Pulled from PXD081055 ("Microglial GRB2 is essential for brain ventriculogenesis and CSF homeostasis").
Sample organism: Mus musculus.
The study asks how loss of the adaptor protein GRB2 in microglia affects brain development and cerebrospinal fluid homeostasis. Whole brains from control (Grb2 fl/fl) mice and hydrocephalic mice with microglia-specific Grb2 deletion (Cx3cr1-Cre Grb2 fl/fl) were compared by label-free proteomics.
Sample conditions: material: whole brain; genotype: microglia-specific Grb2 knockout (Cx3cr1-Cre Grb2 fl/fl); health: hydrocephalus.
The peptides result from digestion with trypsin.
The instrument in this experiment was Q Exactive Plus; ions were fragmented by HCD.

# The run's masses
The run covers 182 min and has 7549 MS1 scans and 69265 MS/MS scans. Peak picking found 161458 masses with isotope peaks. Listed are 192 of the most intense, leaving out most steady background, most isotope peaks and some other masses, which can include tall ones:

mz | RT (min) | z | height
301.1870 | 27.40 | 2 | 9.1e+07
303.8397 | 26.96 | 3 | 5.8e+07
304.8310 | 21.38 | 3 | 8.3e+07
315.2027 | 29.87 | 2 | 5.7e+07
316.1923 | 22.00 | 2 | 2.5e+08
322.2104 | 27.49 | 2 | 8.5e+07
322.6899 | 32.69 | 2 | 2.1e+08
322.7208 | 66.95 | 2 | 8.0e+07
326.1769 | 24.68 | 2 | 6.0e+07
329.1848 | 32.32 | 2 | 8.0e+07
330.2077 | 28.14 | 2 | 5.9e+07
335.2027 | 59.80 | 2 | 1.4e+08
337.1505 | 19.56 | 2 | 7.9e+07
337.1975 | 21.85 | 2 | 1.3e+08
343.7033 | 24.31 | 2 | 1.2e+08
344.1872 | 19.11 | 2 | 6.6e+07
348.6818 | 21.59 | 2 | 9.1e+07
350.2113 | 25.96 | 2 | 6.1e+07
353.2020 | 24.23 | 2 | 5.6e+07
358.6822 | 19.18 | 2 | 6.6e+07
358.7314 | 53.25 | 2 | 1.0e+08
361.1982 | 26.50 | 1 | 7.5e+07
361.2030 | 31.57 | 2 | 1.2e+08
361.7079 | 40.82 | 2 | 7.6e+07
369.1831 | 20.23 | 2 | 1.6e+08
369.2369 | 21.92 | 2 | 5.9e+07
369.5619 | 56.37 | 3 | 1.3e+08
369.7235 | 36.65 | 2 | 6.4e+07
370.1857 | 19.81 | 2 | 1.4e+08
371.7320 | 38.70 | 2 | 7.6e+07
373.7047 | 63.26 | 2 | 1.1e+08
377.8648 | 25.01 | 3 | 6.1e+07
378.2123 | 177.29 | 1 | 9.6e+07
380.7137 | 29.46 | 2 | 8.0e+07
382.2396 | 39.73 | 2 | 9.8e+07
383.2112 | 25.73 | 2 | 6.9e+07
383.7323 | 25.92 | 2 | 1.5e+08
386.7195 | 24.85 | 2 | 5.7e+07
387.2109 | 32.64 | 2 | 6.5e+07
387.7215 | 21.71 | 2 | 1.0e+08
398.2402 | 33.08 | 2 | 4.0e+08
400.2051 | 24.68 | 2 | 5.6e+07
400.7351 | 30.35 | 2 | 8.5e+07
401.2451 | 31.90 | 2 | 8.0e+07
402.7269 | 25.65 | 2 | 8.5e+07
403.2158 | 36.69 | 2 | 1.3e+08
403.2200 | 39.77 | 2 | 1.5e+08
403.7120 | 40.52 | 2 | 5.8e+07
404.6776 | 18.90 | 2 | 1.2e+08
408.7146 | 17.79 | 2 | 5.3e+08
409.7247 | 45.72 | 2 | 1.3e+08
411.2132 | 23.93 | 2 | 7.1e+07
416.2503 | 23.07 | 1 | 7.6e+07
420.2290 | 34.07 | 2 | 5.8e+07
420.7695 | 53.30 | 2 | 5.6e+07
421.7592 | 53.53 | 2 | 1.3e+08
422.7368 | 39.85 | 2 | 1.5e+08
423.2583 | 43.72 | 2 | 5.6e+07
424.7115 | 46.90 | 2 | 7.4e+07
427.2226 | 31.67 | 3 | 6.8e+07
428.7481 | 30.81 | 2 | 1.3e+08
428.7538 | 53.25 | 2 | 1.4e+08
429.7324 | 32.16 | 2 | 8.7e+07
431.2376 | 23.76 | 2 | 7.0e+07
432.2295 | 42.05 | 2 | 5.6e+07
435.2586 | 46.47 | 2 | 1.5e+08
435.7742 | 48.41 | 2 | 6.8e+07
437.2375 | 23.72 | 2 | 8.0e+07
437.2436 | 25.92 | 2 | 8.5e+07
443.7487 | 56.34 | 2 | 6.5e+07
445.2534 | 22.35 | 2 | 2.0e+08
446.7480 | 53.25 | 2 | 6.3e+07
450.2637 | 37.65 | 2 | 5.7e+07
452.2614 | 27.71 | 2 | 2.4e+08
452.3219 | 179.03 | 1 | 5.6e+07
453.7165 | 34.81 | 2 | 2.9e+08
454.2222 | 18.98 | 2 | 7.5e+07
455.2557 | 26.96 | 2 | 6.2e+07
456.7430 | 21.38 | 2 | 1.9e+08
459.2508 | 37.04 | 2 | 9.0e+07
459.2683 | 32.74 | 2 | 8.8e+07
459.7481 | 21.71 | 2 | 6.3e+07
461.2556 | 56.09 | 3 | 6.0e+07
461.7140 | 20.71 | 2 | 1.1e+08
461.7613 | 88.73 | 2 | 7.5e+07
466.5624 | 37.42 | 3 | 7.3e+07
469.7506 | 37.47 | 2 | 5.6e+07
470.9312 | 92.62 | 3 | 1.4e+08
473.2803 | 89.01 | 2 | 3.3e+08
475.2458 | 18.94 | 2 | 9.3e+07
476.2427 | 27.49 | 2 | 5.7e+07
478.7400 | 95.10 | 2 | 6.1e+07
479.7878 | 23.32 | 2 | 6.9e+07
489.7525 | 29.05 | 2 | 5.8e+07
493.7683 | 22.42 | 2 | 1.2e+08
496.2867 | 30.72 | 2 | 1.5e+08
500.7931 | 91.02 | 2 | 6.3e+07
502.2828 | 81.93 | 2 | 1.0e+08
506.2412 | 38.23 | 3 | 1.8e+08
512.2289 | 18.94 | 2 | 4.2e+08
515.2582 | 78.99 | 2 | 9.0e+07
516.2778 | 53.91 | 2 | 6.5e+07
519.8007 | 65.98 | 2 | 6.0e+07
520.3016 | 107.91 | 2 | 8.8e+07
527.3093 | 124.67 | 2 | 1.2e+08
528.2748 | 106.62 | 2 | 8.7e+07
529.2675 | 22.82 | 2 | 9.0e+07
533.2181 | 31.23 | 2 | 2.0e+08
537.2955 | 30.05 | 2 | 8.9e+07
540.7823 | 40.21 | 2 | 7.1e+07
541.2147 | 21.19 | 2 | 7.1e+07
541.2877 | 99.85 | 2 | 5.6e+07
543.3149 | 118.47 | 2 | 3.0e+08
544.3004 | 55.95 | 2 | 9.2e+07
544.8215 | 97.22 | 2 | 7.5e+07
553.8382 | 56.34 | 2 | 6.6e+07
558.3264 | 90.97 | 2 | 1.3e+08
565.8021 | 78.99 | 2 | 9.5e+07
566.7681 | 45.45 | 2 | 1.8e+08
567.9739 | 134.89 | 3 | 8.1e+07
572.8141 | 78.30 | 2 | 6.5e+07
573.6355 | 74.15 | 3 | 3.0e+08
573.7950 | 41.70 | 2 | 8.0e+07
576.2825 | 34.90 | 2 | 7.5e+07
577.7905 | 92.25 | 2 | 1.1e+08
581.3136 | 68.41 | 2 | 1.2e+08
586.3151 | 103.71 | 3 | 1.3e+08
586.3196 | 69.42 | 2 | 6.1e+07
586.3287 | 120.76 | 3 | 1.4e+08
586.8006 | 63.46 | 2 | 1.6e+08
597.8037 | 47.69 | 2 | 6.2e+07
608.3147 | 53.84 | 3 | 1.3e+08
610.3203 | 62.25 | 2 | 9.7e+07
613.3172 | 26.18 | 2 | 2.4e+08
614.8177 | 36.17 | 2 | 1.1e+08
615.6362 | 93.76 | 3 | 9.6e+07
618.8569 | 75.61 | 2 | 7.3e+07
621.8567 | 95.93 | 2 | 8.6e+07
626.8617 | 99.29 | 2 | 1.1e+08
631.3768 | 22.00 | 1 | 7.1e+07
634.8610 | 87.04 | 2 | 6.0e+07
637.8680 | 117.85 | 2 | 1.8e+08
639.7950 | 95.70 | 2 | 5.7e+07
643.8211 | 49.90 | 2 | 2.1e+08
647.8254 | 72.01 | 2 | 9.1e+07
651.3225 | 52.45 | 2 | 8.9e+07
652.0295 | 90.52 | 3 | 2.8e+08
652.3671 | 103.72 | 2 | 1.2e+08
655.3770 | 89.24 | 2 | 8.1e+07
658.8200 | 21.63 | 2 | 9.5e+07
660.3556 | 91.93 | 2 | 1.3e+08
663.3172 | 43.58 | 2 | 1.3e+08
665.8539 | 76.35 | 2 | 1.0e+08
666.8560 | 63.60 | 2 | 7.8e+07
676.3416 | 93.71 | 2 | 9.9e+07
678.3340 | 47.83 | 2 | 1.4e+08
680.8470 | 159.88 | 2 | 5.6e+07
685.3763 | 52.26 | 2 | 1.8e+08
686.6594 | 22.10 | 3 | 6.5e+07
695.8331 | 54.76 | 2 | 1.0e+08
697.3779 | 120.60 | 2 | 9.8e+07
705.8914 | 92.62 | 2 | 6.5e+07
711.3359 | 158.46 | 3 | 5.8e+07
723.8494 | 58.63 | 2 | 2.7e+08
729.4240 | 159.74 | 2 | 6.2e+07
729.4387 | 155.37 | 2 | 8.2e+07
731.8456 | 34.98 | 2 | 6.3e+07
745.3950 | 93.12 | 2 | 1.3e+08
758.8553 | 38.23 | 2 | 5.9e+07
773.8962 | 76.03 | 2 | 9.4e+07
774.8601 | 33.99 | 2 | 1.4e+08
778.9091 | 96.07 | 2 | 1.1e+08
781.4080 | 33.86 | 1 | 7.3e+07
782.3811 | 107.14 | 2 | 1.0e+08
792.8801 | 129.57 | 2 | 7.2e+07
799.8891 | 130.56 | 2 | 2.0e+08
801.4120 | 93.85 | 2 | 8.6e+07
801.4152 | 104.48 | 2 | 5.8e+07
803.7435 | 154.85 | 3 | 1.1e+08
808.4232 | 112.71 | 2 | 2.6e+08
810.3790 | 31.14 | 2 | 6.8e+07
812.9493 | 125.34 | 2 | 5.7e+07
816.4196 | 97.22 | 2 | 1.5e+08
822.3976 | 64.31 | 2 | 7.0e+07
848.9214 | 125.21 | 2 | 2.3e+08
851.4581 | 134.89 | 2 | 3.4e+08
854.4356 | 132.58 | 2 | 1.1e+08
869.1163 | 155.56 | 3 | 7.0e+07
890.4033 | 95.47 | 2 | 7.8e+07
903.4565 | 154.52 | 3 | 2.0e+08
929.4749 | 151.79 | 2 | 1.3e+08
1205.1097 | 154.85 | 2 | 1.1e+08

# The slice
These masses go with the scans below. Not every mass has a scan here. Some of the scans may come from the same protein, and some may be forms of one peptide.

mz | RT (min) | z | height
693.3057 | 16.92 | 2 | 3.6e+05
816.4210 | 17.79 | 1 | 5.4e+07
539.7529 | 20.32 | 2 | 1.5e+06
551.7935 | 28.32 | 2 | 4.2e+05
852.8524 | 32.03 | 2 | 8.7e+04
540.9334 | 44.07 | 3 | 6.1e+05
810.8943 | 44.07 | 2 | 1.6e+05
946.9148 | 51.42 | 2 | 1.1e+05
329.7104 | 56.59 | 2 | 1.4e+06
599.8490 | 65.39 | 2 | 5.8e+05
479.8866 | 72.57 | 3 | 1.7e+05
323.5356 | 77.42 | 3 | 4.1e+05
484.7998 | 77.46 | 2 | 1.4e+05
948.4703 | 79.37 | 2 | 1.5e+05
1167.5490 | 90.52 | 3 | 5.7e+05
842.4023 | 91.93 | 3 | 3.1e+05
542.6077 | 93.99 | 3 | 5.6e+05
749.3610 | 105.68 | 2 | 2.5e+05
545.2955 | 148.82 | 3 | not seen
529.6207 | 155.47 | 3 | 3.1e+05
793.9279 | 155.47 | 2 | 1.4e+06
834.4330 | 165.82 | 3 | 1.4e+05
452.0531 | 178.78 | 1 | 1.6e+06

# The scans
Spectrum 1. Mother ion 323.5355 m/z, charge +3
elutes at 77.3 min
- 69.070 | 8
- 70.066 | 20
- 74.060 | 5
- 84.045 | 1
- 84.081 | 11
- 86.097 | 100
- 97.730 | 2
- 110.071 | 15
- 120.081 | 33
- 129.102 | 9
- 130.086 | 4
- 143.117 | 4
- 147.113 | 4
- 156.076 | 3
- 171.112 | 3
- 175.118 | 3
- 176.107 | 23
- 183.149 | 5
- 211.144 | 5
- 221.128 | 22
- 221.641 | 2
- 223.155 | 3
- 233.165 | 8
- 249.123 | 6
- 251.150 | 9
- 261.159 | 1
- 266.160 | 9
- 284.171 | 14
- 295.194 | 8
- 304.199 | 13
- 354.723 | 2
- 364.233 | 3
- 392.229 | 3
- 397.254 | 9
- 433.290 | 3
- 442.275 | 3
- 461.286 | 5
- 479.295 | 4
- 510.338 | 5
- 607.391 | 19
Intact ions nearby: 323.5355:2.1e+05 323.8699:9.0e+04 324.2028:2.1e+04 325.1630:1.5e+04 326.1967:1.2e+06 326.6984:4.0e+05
Call: IFTPLLHK
Certainty: 99%
Runners-up: none found
Protein: Glucose-6-phosphate 1-dehydrogenase X (G6pdx, Q00612) (or a close relative)
What each peak is: 86.097 -> Imm-L/I; 120.081 -> Imm-F; 221.128 -> int(FT-CO); 70.066 -> Imm-P; 607.391 -> y5; 110.071 -> Imm-H; 284.171 -> y2; 304.199 -> y5^2+; 84.081 -> Imm-K-NH3; 129.102 -> y1-H2O; 266.160 -> y2-H2O; 397.254 -> y3; 251.150 -> int(LH); 233.165 -> a2; 249.123 -> int(FT); 510.338 -> y4; 183.149 -> int(PL-CO); 211.144 -> int(PL); 74.060 -> y1^2+; 461.286 -> int(PLLH); 130.086 -> y1-NH3; 147.113 -> y1; 223.155 -> int(LH-CO); 364.233 -> int(LLH); 354.723 -> y6^2+; 261.159 -> b2

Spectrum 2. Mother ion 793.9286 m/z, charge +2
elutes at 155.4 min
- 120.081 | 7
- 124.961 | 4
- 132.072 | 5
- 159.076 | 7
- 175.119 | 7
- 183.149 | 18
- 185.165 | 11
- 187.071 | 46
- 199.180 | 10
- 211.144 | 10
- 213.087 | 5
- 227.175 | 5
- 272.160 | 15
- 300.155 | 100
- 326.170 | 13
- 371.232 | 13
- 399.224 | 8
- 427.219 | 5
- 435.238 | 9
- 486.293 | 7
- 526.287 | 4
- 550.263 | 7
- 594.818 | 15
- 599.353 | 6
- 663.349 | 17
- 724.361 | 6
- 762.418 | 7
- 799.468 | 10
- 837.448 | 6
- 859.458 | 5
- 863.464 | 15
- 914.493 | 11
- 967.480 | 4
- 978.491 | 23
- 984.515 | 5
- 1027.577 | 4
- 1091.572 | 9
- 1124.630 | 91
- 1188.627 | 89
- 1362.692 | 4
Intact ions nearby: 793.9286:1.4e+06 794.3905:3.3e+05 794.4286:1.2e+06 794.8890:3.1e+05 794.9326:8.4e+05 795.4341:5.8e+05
Call: GELVPLDTVLDM[Oxidation]LR
Certainty: 99%
Runners-up: none found
Protein: Adenylate kinase isoenzyme 1 (Ak1, Q9R0Y5)
What each peak is: 300.155 -> b3; 1124.630 -> y10-CH4SO; 1188.627 -> y10; 187.071 -> b2; 978.491 -> y8; 183.149 -> int(PL-CO); 663.349 -> y5; 594.818 -> y10^2+; 272.160 -> a3; 863.464 -> y7; 326.170 -> int(PLD); 914.493 -> y8-CH4SO; 211.144 -> int(PL); 799.468 -> y7-CH4SO; 1091.572 -> y9; 435.238 -> y3; 399.224 -> b4; 159.076 -> a2; 175.119 -> y1; 762.418 -> y6; 550.263 -> y4; 599.353 -> y5-CH4SO; 427.219 -> int(PLDT); 1027.577 -> y9-CH4SO; 526.287 -> int(PLDTV)

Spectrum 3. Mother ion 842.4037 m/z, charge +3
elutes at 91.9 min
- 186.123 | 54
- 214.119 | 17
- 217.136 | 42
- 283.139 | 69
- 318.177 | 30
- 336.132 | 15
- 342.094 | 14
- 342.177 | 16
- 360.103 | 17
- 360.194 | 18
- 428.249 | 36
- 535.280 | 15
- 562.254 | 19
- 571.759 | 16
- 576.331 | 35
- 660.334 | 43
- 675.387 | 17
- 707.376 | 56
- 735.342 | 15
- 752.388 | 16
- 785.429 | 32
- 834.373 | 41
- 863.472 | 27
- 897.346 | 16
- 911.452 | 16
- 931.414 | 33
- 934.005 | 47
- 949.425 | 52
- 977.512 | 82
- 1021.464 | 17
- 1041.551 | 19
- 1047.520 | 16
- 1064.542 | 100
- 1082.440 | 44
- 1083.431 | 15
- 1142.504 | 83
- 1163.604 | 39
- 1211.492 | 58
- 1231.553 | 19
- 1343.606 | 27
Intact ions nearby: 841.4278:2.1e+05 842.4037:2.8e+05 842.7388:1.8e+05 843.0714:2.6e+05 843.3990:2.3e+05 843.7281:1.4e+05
Call: DGKPYVSDSPGQMVSNGVMSTAAVK
Certainty: 90%
Runners-up: none found
Protein: BTB/POZ domain-containing protein 8 (Btbd8, D3YUB6)
What each peak is: 1064.542 -> y11; 977.512 -> y10; 283.139 -> b3-H2O; 707.376 -> y7; 186.123 -> int(GK); 949.425 -> b9; 660.334 -> b6; 1163.604 -> y12; 576.331 -> y6; 931.414 -> b9-H2O; 863.472 -> y9; 1231.553 -> b12; 562.254 -> int(PYVSD); 360.194 -> int(PYV); 1047.520 -> y11-NH3

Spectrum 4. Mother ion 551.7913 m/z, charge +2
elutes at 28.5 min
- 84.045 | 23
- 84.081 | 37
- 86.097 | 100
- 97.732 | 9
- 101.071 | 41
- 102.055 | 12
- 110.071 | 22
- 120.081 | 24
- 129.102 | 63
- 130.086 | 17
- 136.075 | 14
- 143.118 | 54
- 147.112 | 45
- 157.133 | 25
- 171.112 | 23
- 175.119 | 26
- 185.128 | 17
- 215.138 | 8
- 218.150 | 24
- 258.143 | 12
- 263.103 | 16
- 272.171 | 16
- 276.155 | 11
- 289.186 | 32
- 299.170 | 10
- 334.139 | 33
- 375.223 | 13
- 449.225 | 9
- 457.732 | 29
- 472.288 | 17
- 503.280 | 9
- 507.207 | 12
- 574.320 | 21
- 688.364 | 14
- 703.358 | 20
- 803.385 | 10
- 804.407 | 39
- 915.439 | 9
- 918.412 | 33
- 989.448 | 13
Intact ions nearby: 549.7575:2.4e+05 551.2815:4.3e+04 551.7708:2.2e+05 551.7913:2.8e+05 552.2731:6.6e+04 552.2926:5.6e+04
Call: GLQTEAQVEK
Certainty: 99%
Runners-up: none found
Protein: CTTNBP2 N-terminal-like protein (Cttnbp2nl, Q99LJ0)
What each peak is: 86.097 -> Imm-L/I; 129.102 -> y1-H2O; 143.118 -> a2; 147.112 -> y1; 101.071 -> Imm-Q; 804.407 -> y7; 84.081 -> Imm-K-NH3; 457.732 -> y8-H2O^2+; 171.112 -> b2; 84.045 -> Imm-E-H2O; 574.320 -> y5; 703.358 -> y6; 130.086 -> y1-NH3; 375.223 -> y3; 258.143 -> y2-H2O; 102.055 -> Imm-E; 276.155 -> y2; 299.170 -> b3; 915.439 -> y8-NH3; 503.280 -> y4

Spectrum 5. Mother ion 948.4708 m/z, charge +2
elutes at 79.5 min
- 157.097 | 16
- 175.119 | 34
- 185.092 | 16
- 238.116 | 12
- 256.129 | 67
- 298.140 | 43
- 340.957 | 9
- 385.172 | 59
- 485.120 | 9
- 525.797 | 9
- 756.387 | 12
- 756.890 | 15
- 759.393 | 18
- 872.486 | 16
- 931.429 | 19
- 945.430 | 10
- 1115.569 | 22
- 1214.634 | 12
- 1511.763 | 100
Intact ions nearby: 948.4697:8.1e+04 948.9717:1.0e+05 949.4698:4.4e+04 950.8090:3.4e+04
Call: SPAEPEAVNEIQQNELK
Certainty: 90%
Runners-up: none found
Protein: Phosphatidylinositide phosphatase SAC2 (Inpp5f, Q8CDA1)
What each peak is: 1511.763 -> y13; 256.129 -> b3; 385.172 -> b4; 298.140 -> int(PAE); 1115.569 -> y9; 759.393 -> y6; 157.097 -> a2; 872.486 -> y7; 185.092 -> b2; 756.890 -> y13^2+ iso1; 238.116 -> b3-H2O; 1214.634 -> y10; 756.387 -> y13^2+

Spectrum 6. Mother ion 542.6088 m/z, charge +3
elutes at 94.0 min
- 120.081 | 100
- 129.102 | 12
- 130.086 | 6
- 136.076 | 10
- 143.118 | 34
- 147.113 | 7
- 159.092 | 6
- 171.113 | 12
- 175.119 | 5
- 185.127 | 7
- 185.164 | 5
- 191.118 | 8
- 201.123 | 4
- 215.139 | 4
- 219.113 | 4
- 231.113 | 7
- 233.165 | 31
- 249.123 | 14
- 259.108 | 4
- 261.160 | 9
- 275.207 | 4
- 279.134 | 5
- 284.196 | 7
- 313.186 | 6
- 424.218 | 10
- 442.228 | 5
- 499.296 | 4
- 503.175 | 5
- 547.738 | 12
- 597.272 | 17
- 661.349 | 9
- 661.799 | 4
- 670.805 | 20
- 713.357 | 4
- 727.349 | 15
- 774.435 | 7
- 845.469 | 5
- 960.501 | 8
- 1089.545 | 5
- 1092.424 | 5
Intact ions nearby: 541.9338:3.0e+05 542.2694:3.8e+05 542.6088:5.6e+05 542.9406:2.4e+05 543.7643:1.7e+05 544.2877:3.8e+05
Call: FIEFEDALEQEKK
Certainty: 99%
Runners-up: none found
Protein: C-Jun-amino-terminal kinase-interacting protein 3 (Mapk8ip3, Q9ESN9)
What each peak is: 120.081 -> Imm-F; 233.165 -> a2; 129.102 -> y1-H2O; 661.349 -> y5; 261.160 -> b2; 960.501 -> y8; 147.113 -> y1; 185.127 -> int(AL); 774.435 -> y6; 130.086 -> y1-NH3; 1089.545 -> y9; 845.469 -> y7; 442.228 -> int(ALEQ); 275.207 -> y2

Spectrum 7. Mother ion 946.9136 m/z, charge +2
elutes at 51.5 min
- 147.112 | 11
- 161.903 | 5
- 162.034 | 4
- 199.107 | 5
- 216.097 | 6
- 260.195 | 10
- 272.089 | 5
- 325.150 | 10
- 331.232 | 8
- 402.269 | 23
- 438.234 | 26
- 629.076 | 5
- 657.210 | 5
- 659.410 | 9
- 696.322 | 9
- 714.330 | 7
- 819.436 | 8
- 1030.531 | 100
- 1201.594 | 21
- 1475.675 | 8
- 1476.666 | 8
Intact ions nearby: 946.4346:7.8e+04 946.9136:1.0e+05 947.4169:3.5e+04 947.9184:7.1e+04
Call: DSSQC[Carbamidomethyl]NGNPNC[Carbamidomethyl]GSIAALK
Certainty: 99%
Runners-up: none found
Protein: BTB/POZ domain-containing protein 8 (Btbd8, D3YUB6)
What each peak is: 1030.531 -> y10; 402.269 -> y4; 1201.594 -> y12; 147.112 -> y1; 260.195 -> y2; 659.410 -> y7; 819.436 -> y8; 331.232 -> y3; 1475.675 -> y14; 216.097 -> int(SQ); 272.089 -> b3-H2O

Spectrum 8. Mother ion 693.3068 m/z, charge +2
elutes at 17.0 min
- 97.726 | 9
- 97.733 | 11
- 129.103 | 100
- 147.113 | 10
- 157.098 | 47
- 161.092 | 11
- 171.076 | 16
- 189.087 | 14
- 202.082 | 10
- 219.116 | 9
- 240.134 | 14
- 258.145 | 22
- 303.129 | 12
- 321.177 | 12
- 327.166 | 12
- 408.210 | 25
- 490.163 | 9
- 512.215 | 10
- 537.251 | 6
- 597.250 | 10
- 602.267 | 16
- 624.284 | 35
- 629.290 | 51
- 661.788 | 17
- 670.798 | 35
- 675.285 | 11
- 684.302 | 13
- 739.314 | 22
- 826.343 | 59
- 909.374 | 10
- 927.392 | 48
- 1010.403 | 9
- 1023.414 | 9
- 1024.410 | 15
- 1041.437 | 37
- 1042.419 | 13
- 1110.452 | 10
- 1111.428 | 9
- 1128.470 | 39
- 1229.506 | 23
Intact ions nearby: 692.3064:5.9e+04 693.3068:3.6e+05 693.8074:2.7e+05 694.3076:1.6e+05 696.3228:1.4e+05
Call: GVTSNTSDSESSSK
Certainty: 99%
Runners-up: none found
Protein: Disks large homolog 3 (Dlg3, P70175)
What each peak is: 129.103 -> a2; 826.343 -> y8; 629.290 -> b7-H2O; 927.392 -> y9; 157.098 -> b2; 1128.470 -> y11; 1041.437 -> y10; 624.284 -> y6; 408.210 -> y4; 1229.506 -> y12; 258.145 -> b3; 739.314 -> y7; 171.076 -> int(TS-H2O); 1024.410 -> y10-NH3; 240.134 -> b3-H2O; 189.087 -> int(TS); 684.302 -> prec-H2O^2+; 303.129 -> int(TSN); 321.177 -> y3; 327.166 -> b4-H2O; 161.092 -> int(TS-CO); 147.113 -> y1; 909.374 -> y9-H2O; 202.082 -> int(SN); 1110.452 -> y11-H2O; 512.215 -> y10-H2O^2+; 1023.414 -> y10-H2O; 537.251 -> y5

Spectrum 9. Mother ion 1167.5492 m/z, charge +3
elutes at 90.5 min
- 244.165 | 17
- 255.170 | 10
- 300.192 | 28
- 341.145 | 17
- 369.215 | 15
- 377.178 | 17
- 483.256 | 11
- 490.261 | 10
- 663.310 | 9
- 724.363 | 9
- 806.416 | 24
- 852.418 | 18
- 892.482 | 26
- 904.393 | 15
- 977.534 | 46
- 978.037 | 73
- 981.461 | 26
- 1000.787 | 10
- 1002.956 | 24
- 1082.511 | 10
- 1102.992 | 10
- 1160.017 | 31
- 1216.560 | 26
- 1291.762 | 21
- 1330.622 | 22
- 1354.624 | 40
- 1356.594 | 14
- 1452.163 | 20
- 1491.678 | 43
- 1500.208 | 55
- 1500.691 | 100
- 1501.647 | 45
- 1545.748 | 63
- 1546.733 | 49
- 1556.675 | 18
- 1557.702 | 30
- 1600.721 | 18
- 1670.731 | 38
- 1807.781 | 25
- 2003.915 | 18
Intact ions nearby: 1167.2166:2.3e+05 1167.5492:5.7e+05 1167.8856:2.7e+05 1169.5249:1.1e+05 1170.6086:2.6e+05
Call: SVISNPNEN[Deamidated]LINSNPVHNSDSANTEQAYLSDR
Certainty: 65%
Runners-up: SVISNPNENLINSNPVHNSDSANTEQAYLSDR at M+1 (prob. 20%); SVISNPN[Deamidated]ENLINSNPVHNSDSANTEQAYLSDR (prob. 10%)
Protein: BTB/POZ domain-containing protein 8 (Btbd8, D3YUB6)
What each peak is under the best match: 1500.691 -> y27^2+; 1491.678 -> y27-H2O^2+; 1354.624 -> y12; 1670.731 -> y15; 1160.017 -> y21^2+; 1557.702 -> y28^2+; 300.192 -> b3; 1216.560 -> y22^2+; 981.461 -> y8; 1807.781 -> y16; 1330.622 -> y24^2+; 1452.163 -> y26^2+; 2003.915 -> y18; 1556.675 -> y14; 852.418 -> y7; 341.145 -> int(PNE); 377.178 -> y3; 904.393 -> y16^2+; 369.215 -> b4-H2O; 483.256 -> b5-H2O; 1102.992 -> y20^2+; 490.261 -> y4; 1082.511 -> y9; 724.363 -> y6

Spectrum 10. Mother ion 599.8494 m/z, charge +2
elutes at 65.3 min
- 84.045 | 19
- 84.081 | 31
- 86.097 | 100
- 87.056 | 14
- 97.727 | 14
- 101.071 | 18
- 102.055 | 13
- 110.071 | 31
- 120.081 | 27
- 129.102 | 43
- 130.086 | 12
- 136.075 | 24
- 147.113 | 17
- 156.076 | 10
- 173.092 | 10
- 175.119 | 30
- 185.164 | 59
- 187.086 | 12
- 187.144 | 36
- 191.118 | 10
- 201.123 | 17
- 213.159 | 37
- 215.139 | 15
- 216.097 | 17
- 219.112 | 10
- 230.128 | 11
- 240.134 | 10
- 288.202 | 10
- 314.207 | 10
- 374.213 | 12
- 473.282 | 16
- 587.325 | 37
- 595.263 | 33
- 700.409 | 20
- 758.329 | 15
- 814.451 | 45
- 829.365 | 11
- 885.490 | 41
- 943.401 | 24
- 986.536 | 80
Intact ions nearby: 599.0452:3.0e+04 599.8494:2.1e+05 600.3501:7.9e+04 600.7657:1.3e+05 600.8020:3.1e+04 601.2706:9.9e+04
Call: VLTANLNVQAR
Certainty: 99%
Runners-up: none found
Protein: BTB/POZ domain-containing protein 8 (Btbd8, D3YUB6)
What each peak is: 86.097 -> Imm-L/I; 986.536 -> y9; 185.164 -> a2; 814.451 -> y7; 885.490 -> y8; 213.159 -> b2; 587.325 -> y5; 187.144 -> int(LT-CO); 175.119 -> y1; 700.409 -> y6; 84.045 -> Imm-Q-NH3; 101.071 -> Imm-Q; 473.282 -> y4; 215.139 -> int(LT); 87.056 -> Imm-N; 374.213 -> y3; 314.207 -> b3; 173.092 -> int(TA)

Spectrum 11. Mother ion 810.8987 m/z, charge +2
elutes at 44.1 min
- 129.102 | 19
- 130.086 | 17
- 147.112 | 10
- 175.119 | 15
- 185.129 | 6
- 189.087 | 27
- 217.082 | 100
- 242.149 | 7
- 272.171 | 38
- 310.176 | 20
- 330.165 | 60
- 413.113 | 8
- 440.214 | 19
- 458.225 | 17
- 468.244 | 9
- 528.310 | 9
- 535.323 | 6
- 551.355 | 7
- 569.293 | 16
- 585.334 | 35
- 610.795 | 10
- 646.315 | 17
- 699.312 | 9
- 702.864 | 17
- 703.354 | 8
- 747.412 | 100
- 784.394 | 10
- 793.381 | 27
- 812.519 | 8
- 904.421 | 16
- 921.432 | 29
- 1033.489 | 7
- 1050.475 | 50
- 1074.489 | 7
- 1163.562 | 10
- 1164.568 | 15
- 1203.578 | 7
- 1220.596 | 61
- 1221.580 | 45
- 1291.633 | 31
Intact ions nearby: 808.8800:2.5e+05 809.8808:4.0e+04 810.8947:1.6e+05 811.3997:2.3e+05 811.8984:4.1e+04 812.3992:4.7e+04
Call: SELAGIEQSHTSAYK
Certainty: 99%
Runners-up: none found
Protein: BTB/POZ domain-containing protein 8 (Btbd8, D3YUB6)
What each peak is: 217.082 -> b2; 1220.596 -> y11; 330.165 -> b3; 1050.475 -> y9; 1291.633 -> y12; 921.432 -> y8; 189.087 -> a2; 793.381 -> y7; 310.176 -> y2; 440.214 -> b5-H2O; 129.102 -> y1-H2O; 130.086 -> y1-NH3; 458.225 -> b5; 702.864 -> y13^2+; 646.315 -> y12^2+; 904.421 -> y8-NH3; 569.293 -> y5; 147.112 -> y1; 1163.562 -> y10; 610.795 -> y11^2+; 468.244 -> y4; 1203.578 -> y11-NH3; 242.149 -> int(LAG); 185.129 -> int(LA)

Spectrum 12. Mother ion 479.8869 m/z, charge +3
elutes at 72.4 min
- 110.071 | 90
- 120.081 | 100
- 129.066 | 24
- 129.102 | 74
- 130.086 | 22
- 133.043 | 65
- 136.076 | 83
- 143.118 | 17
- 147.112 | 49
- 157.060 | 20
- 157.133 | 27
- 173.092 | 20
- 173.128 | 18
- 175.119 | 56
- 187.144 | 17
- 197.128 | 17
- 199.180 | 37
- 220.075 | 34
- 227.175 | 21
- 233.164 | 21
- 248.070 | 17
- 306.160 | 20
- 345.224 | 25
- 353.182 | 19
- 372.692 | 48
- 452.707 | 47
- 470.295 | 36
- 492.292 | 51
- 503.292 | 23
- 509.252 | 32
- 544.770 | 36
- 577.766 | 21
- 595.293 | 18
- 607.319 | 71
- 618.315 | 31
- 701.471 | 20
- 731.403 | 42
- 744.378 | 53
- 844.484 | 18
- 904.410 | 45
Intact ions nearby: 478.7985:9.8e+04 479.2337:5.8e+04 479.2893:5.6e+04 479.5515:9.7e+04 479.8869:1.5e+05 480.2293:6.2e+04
Call: C[Carbamidomethyl]STALC[Carbamidomethyl]HDFLGR at M+1
Certainty: 99%
Runners-up: none found
Protein: BTB/POZ domain-containing protein 8 (Btbd8, D3YUB6)
What each peak is: 120.081 -> Imm-F; 110.071 -> Imm-H; 607.319 -> y5; 133.043 -> a1; 175.119 -> y1; 744.378 -> y6; 492.292 -> y4; 372.692 -> y6^2+; 452.707 -> y7^2+; 904.410 -> y7; 544.770 -> y9^2+; 220.075 -> a2; 509.252 -> y8^2+; 345.224 -> y3; 173.092 -> int(TA); 595.293 -> y10^2+; 248.070 -> b2

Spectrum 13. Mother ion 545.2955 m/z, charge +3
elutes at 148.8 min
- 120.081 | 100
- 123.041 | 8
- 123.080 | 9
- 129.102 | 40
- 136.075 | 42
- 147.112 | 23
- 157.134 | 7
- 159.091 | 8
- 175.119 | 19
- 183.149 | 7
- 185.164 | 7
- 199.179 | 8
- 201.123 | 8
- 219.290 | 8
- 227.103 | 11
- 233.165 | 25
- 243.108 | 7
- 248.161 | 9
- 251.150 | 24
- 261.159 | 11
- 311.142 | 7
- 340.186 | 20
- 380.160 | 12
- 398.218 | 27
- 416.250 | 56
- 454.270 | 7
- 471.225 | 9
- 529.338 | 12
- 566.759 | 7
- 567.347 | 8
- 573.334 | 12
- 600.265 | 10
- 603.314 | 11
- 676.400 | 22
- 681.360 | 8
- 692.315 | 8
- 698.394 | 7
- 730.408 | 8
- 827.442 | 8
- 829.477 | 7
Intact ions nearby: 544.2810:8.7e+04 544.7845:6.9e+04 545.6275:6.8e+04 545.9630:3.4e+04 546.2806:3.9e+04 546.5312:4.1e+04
Call: KVPELMEMFLPATK
Certainty: 99%
Runners-up: none found
Protein: AP-1 complex subunit gamma-1 (Ap1g1, P22892)
What each peak is: 120.081 -> Imm-F; 416.250 -> y4; 129.102 -> y1-H2O; 233.165 -> int(FL-CO); 147.112 -> y1; 676.400 -> y6; 340.186 -> int(PEL); 529.338 -> y5; 227.103 -> int(PE); 261.159 -> int(FL); 248.161 -> y2; 471.225 -> b8-NH3^2+; 827.442 -> b7; 681.360 -> b6-NH3; 567.347 -> b5; 698.394 -> b6; 454.270 -> b4

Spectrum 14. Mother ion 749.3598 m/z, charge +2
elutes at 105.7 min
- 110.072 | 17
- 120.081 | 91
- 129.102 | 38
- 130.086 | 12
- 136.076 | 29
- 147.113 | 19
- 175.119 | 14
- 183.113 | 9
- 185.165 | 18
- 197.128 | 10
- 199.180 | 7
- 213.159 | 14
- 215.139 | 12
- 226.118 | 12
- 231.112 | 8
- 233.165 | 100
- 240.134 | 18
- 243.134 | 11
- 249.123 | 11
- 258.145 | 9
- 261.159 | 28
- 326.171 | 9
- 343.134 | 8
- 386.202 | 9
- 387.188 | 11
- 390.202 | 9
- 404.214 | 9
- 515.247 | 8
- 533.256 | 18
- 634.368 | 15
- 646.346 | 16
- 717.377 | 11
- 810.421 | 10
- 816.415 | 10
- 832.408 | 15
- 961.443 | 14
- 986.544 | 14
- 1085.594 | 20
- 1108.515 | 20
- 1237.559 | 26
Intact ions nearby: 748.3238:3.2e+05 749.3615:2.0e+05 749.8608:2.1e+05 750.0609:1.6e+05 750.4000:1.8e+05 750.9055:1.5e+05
Relative to scan 6, the neutral mass is about 128.10 Da lighter. Recurring here: scan 6's b2 and y1. Shifted by that mass: that scan's y5 to 533.256 (y4 here), y6 to 646.346 (y5 here), y7 to 717.377 (y6 here), y8 to 832.408 (y7 here), y9 to 961.443 (y8 here).
Call: FIEFEDALEQEK
Certainty: 99%
Runners-up: none found
Protein: C-Jun-amino-terminal kinase-interacting protein 3 (Mapk8ip3, Q9ESN9)
What each peak is: 233.165 -> a2; 120.081 -> Imm-F; 129.102 -> y1-H2O; 261.159 -> b2; 1237.559 -> y10; 1108.515 -> y9; 147.113 -> y1; 533.256 -> y4; 646.346 -> y5; 832.408 -> y7; 961.443 -> y8; 215.139 -> int(IE-CO); 130.086 -> y1-NH3; 387.188 -> y3-NH3; 717.377 -> y6; 243.134 -> int(IE); 386.202 -> y3-H2O; 258.145 -> y2-H2O; 404.214 -> y3; 390.202 -> b3; 515.247 -> y4-H2O

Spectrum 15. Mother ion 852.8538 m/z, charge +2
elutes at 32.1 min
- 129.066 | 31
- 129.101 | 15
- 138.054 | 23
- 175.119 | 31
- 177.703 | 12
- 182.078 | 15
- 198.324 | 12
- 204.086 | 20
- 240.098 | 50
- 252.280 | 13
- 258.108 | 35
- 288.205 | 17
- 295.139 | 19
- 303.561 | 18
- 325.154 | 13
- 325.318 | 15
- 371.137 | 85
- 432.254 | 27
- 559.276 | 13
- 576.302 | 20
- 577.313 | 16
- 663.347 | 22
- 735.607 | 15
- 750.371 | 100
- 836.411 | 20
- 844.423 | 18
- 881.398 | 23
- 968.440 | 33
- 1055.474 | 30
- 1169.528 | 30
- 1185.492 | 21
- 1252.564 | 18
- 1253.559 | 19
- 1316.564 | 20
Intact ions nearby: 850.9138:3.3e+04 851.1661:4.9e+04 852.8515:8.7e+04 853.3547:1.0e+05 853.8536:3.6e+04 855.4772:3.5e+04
Call: EQMM[Oxidation]NSSMSSGSGSLR
Certainty: 99%
Runners-up: none found
Protein: Disks large homolog 3 (Dlg3, P70175)
What each peak is: 750.371 -> y8; 371.137 -> b3-H2O; 240.098 -> b2-H2O; 258.108 -> b2; 968.440 -> y10; 175.119 -> y1; 1169.528 -> y12; 1055.474 -> y11; 432.254 -> y4; 881.398 -> y9; 663.347 -> y7; 576.302 -> y6; 1316.564 -> y13; 288.205 -> y2; 559.276 -> y6-NH3

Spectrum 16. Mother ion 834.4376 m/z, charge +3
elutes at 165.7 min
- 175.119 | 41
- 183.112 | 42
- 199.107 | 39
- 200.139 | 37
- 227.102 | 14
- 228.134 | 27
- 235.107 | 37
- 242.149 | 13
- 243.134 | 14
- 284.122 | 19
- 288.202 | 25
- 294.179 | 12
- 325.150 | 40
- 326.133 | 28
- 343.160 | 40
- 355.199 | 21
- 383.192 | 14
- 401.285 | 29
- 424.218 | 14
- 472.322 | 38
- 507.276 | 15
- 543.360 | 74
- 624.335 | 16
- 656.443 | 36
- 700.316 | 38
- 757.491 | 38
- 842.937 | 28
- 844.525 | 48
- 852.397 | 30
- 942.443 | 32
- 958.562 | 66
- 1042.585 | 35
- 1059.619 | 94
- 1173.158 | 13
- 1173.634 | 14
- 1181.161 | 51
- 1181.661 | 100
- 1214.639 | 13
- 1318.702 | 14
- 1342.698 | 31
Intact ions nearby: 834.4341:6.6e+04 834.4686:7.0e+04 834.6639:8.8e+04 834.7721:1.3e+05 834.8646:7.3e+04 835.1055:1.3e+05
Call: GALPEGVTSELEC[Carbamidomethyl]VTNSTLAAIIR
Certainty: 99%
Runners-up: none found
Protein: Actin-binding protein WASF3 (Wasf3, Q8VHI6)
What each peak is: 1059.619 -> y10; 543.360 -> y5; 958.562 -> y9; 844.525 -> y8; 175.119 -> y1; 199.107 -> int(PE-CO); 757.491 -> y7; 472.322 -> y4; 656.443 -> y6; 1042.585 -> y10-NH3; 401.285 -> y3; 288.202 -> y2; 284.122 -> int(PEG); 624.335 -> b7; 243.134 -> int(EL); 1318.702 -> y12; 383.192 -> int(PEGV); 227.102 -> int(PE); 242.149 -> b3

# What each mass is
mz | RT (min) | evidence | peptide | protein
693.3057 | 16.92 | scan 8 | GVTSNTSDSESSSK | Dlg3
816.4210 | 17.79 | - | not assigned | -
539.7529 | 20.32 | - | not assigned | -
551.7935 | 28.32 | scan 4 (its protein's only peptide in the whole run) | GLQTEAQVEK | Cttnbp2nl (rests on one peptide)
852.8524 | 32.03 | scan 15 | EQMM[Oxidation]NSSMSSGSGSLR | Dlg3
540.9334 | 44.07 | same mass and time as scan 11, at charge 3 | SELAGIEQSHTSAYK | Btbd8
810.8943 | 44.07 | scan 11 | SELAGIEQSHTSAYK | Btbd8
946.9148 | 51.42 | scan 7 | DSSQC[Carbamidomethyl]NGNPNC[Carbamidomethyl]GSIAALK | Btbd8
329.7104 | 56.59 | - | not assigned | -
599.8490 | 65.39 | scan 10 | VLTANLNVQAR | Btbd8
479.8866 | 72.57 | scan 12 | C[Carbamidomethyl]STALC[Carbamidomethyl]HDFLGR at M+1 | Btbd8
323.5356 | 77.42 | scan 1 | IFTPLLHK | G6pdx (or a close relative)
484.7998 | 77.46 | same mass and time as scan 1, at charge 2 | IFTPLLHK | G6pdx (or a close relative)
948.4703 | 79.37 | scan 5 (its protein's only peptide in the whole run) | SPAEPEAVNEIQQNELK | Inpp5f (rests on one peptide)
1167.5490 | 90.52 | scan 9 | SVISNPNEN[Deamidated]LINSNPVHNSDSANTEQAYLSDR (modification uncertain) | Btbd8
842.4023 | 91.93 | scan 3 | DGKPYVSDSPGQMVSNGVMSTAAVK | Btbd8
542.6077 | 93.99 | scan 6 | FIEFEDALEQEKK | Mapk8ip3
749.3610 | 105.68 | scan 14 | FIEFEDALEQEK | Mapk8ip3
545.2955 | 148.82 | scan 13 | KVPELMEMFLPATK | Ap1g1
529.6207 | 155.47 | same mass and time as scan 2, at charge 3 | GELVPLDTVLDM[Oxidation]LR | Ak1
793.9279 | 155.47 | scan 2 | GELVPLDTVLDM[Oxidation]LR | Ak1
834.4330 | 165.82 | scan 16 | GALPEGVTSELEC[Carbamidomethyl]VTNSTLAAIIR | Wasf3
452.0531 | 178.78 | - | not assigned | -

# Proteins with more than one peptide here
- Scans 3, 7, 9, 10, 11 and 12: 6 peptides of BTB/POZ domain-containing protein 8 (Btbd8, D3YUB6). These scans cover residues 685-695, 748-772, 1023-1087 and 1248-1259 of its 1751 residues.
- Scans 6 and 14: 2 peptides of C-Jun-amino-terminal kinase-interacting protein 3 (Mapk8ip3, Q9ESN9). These scans cover residues 108-120 of its 1337 residues.
- Scans 8 and 15: 2 peptides of Disks large homolog 3 (Dlg3, P70175). These scans cover residues 500-515 and 626-639 of its 849 residues.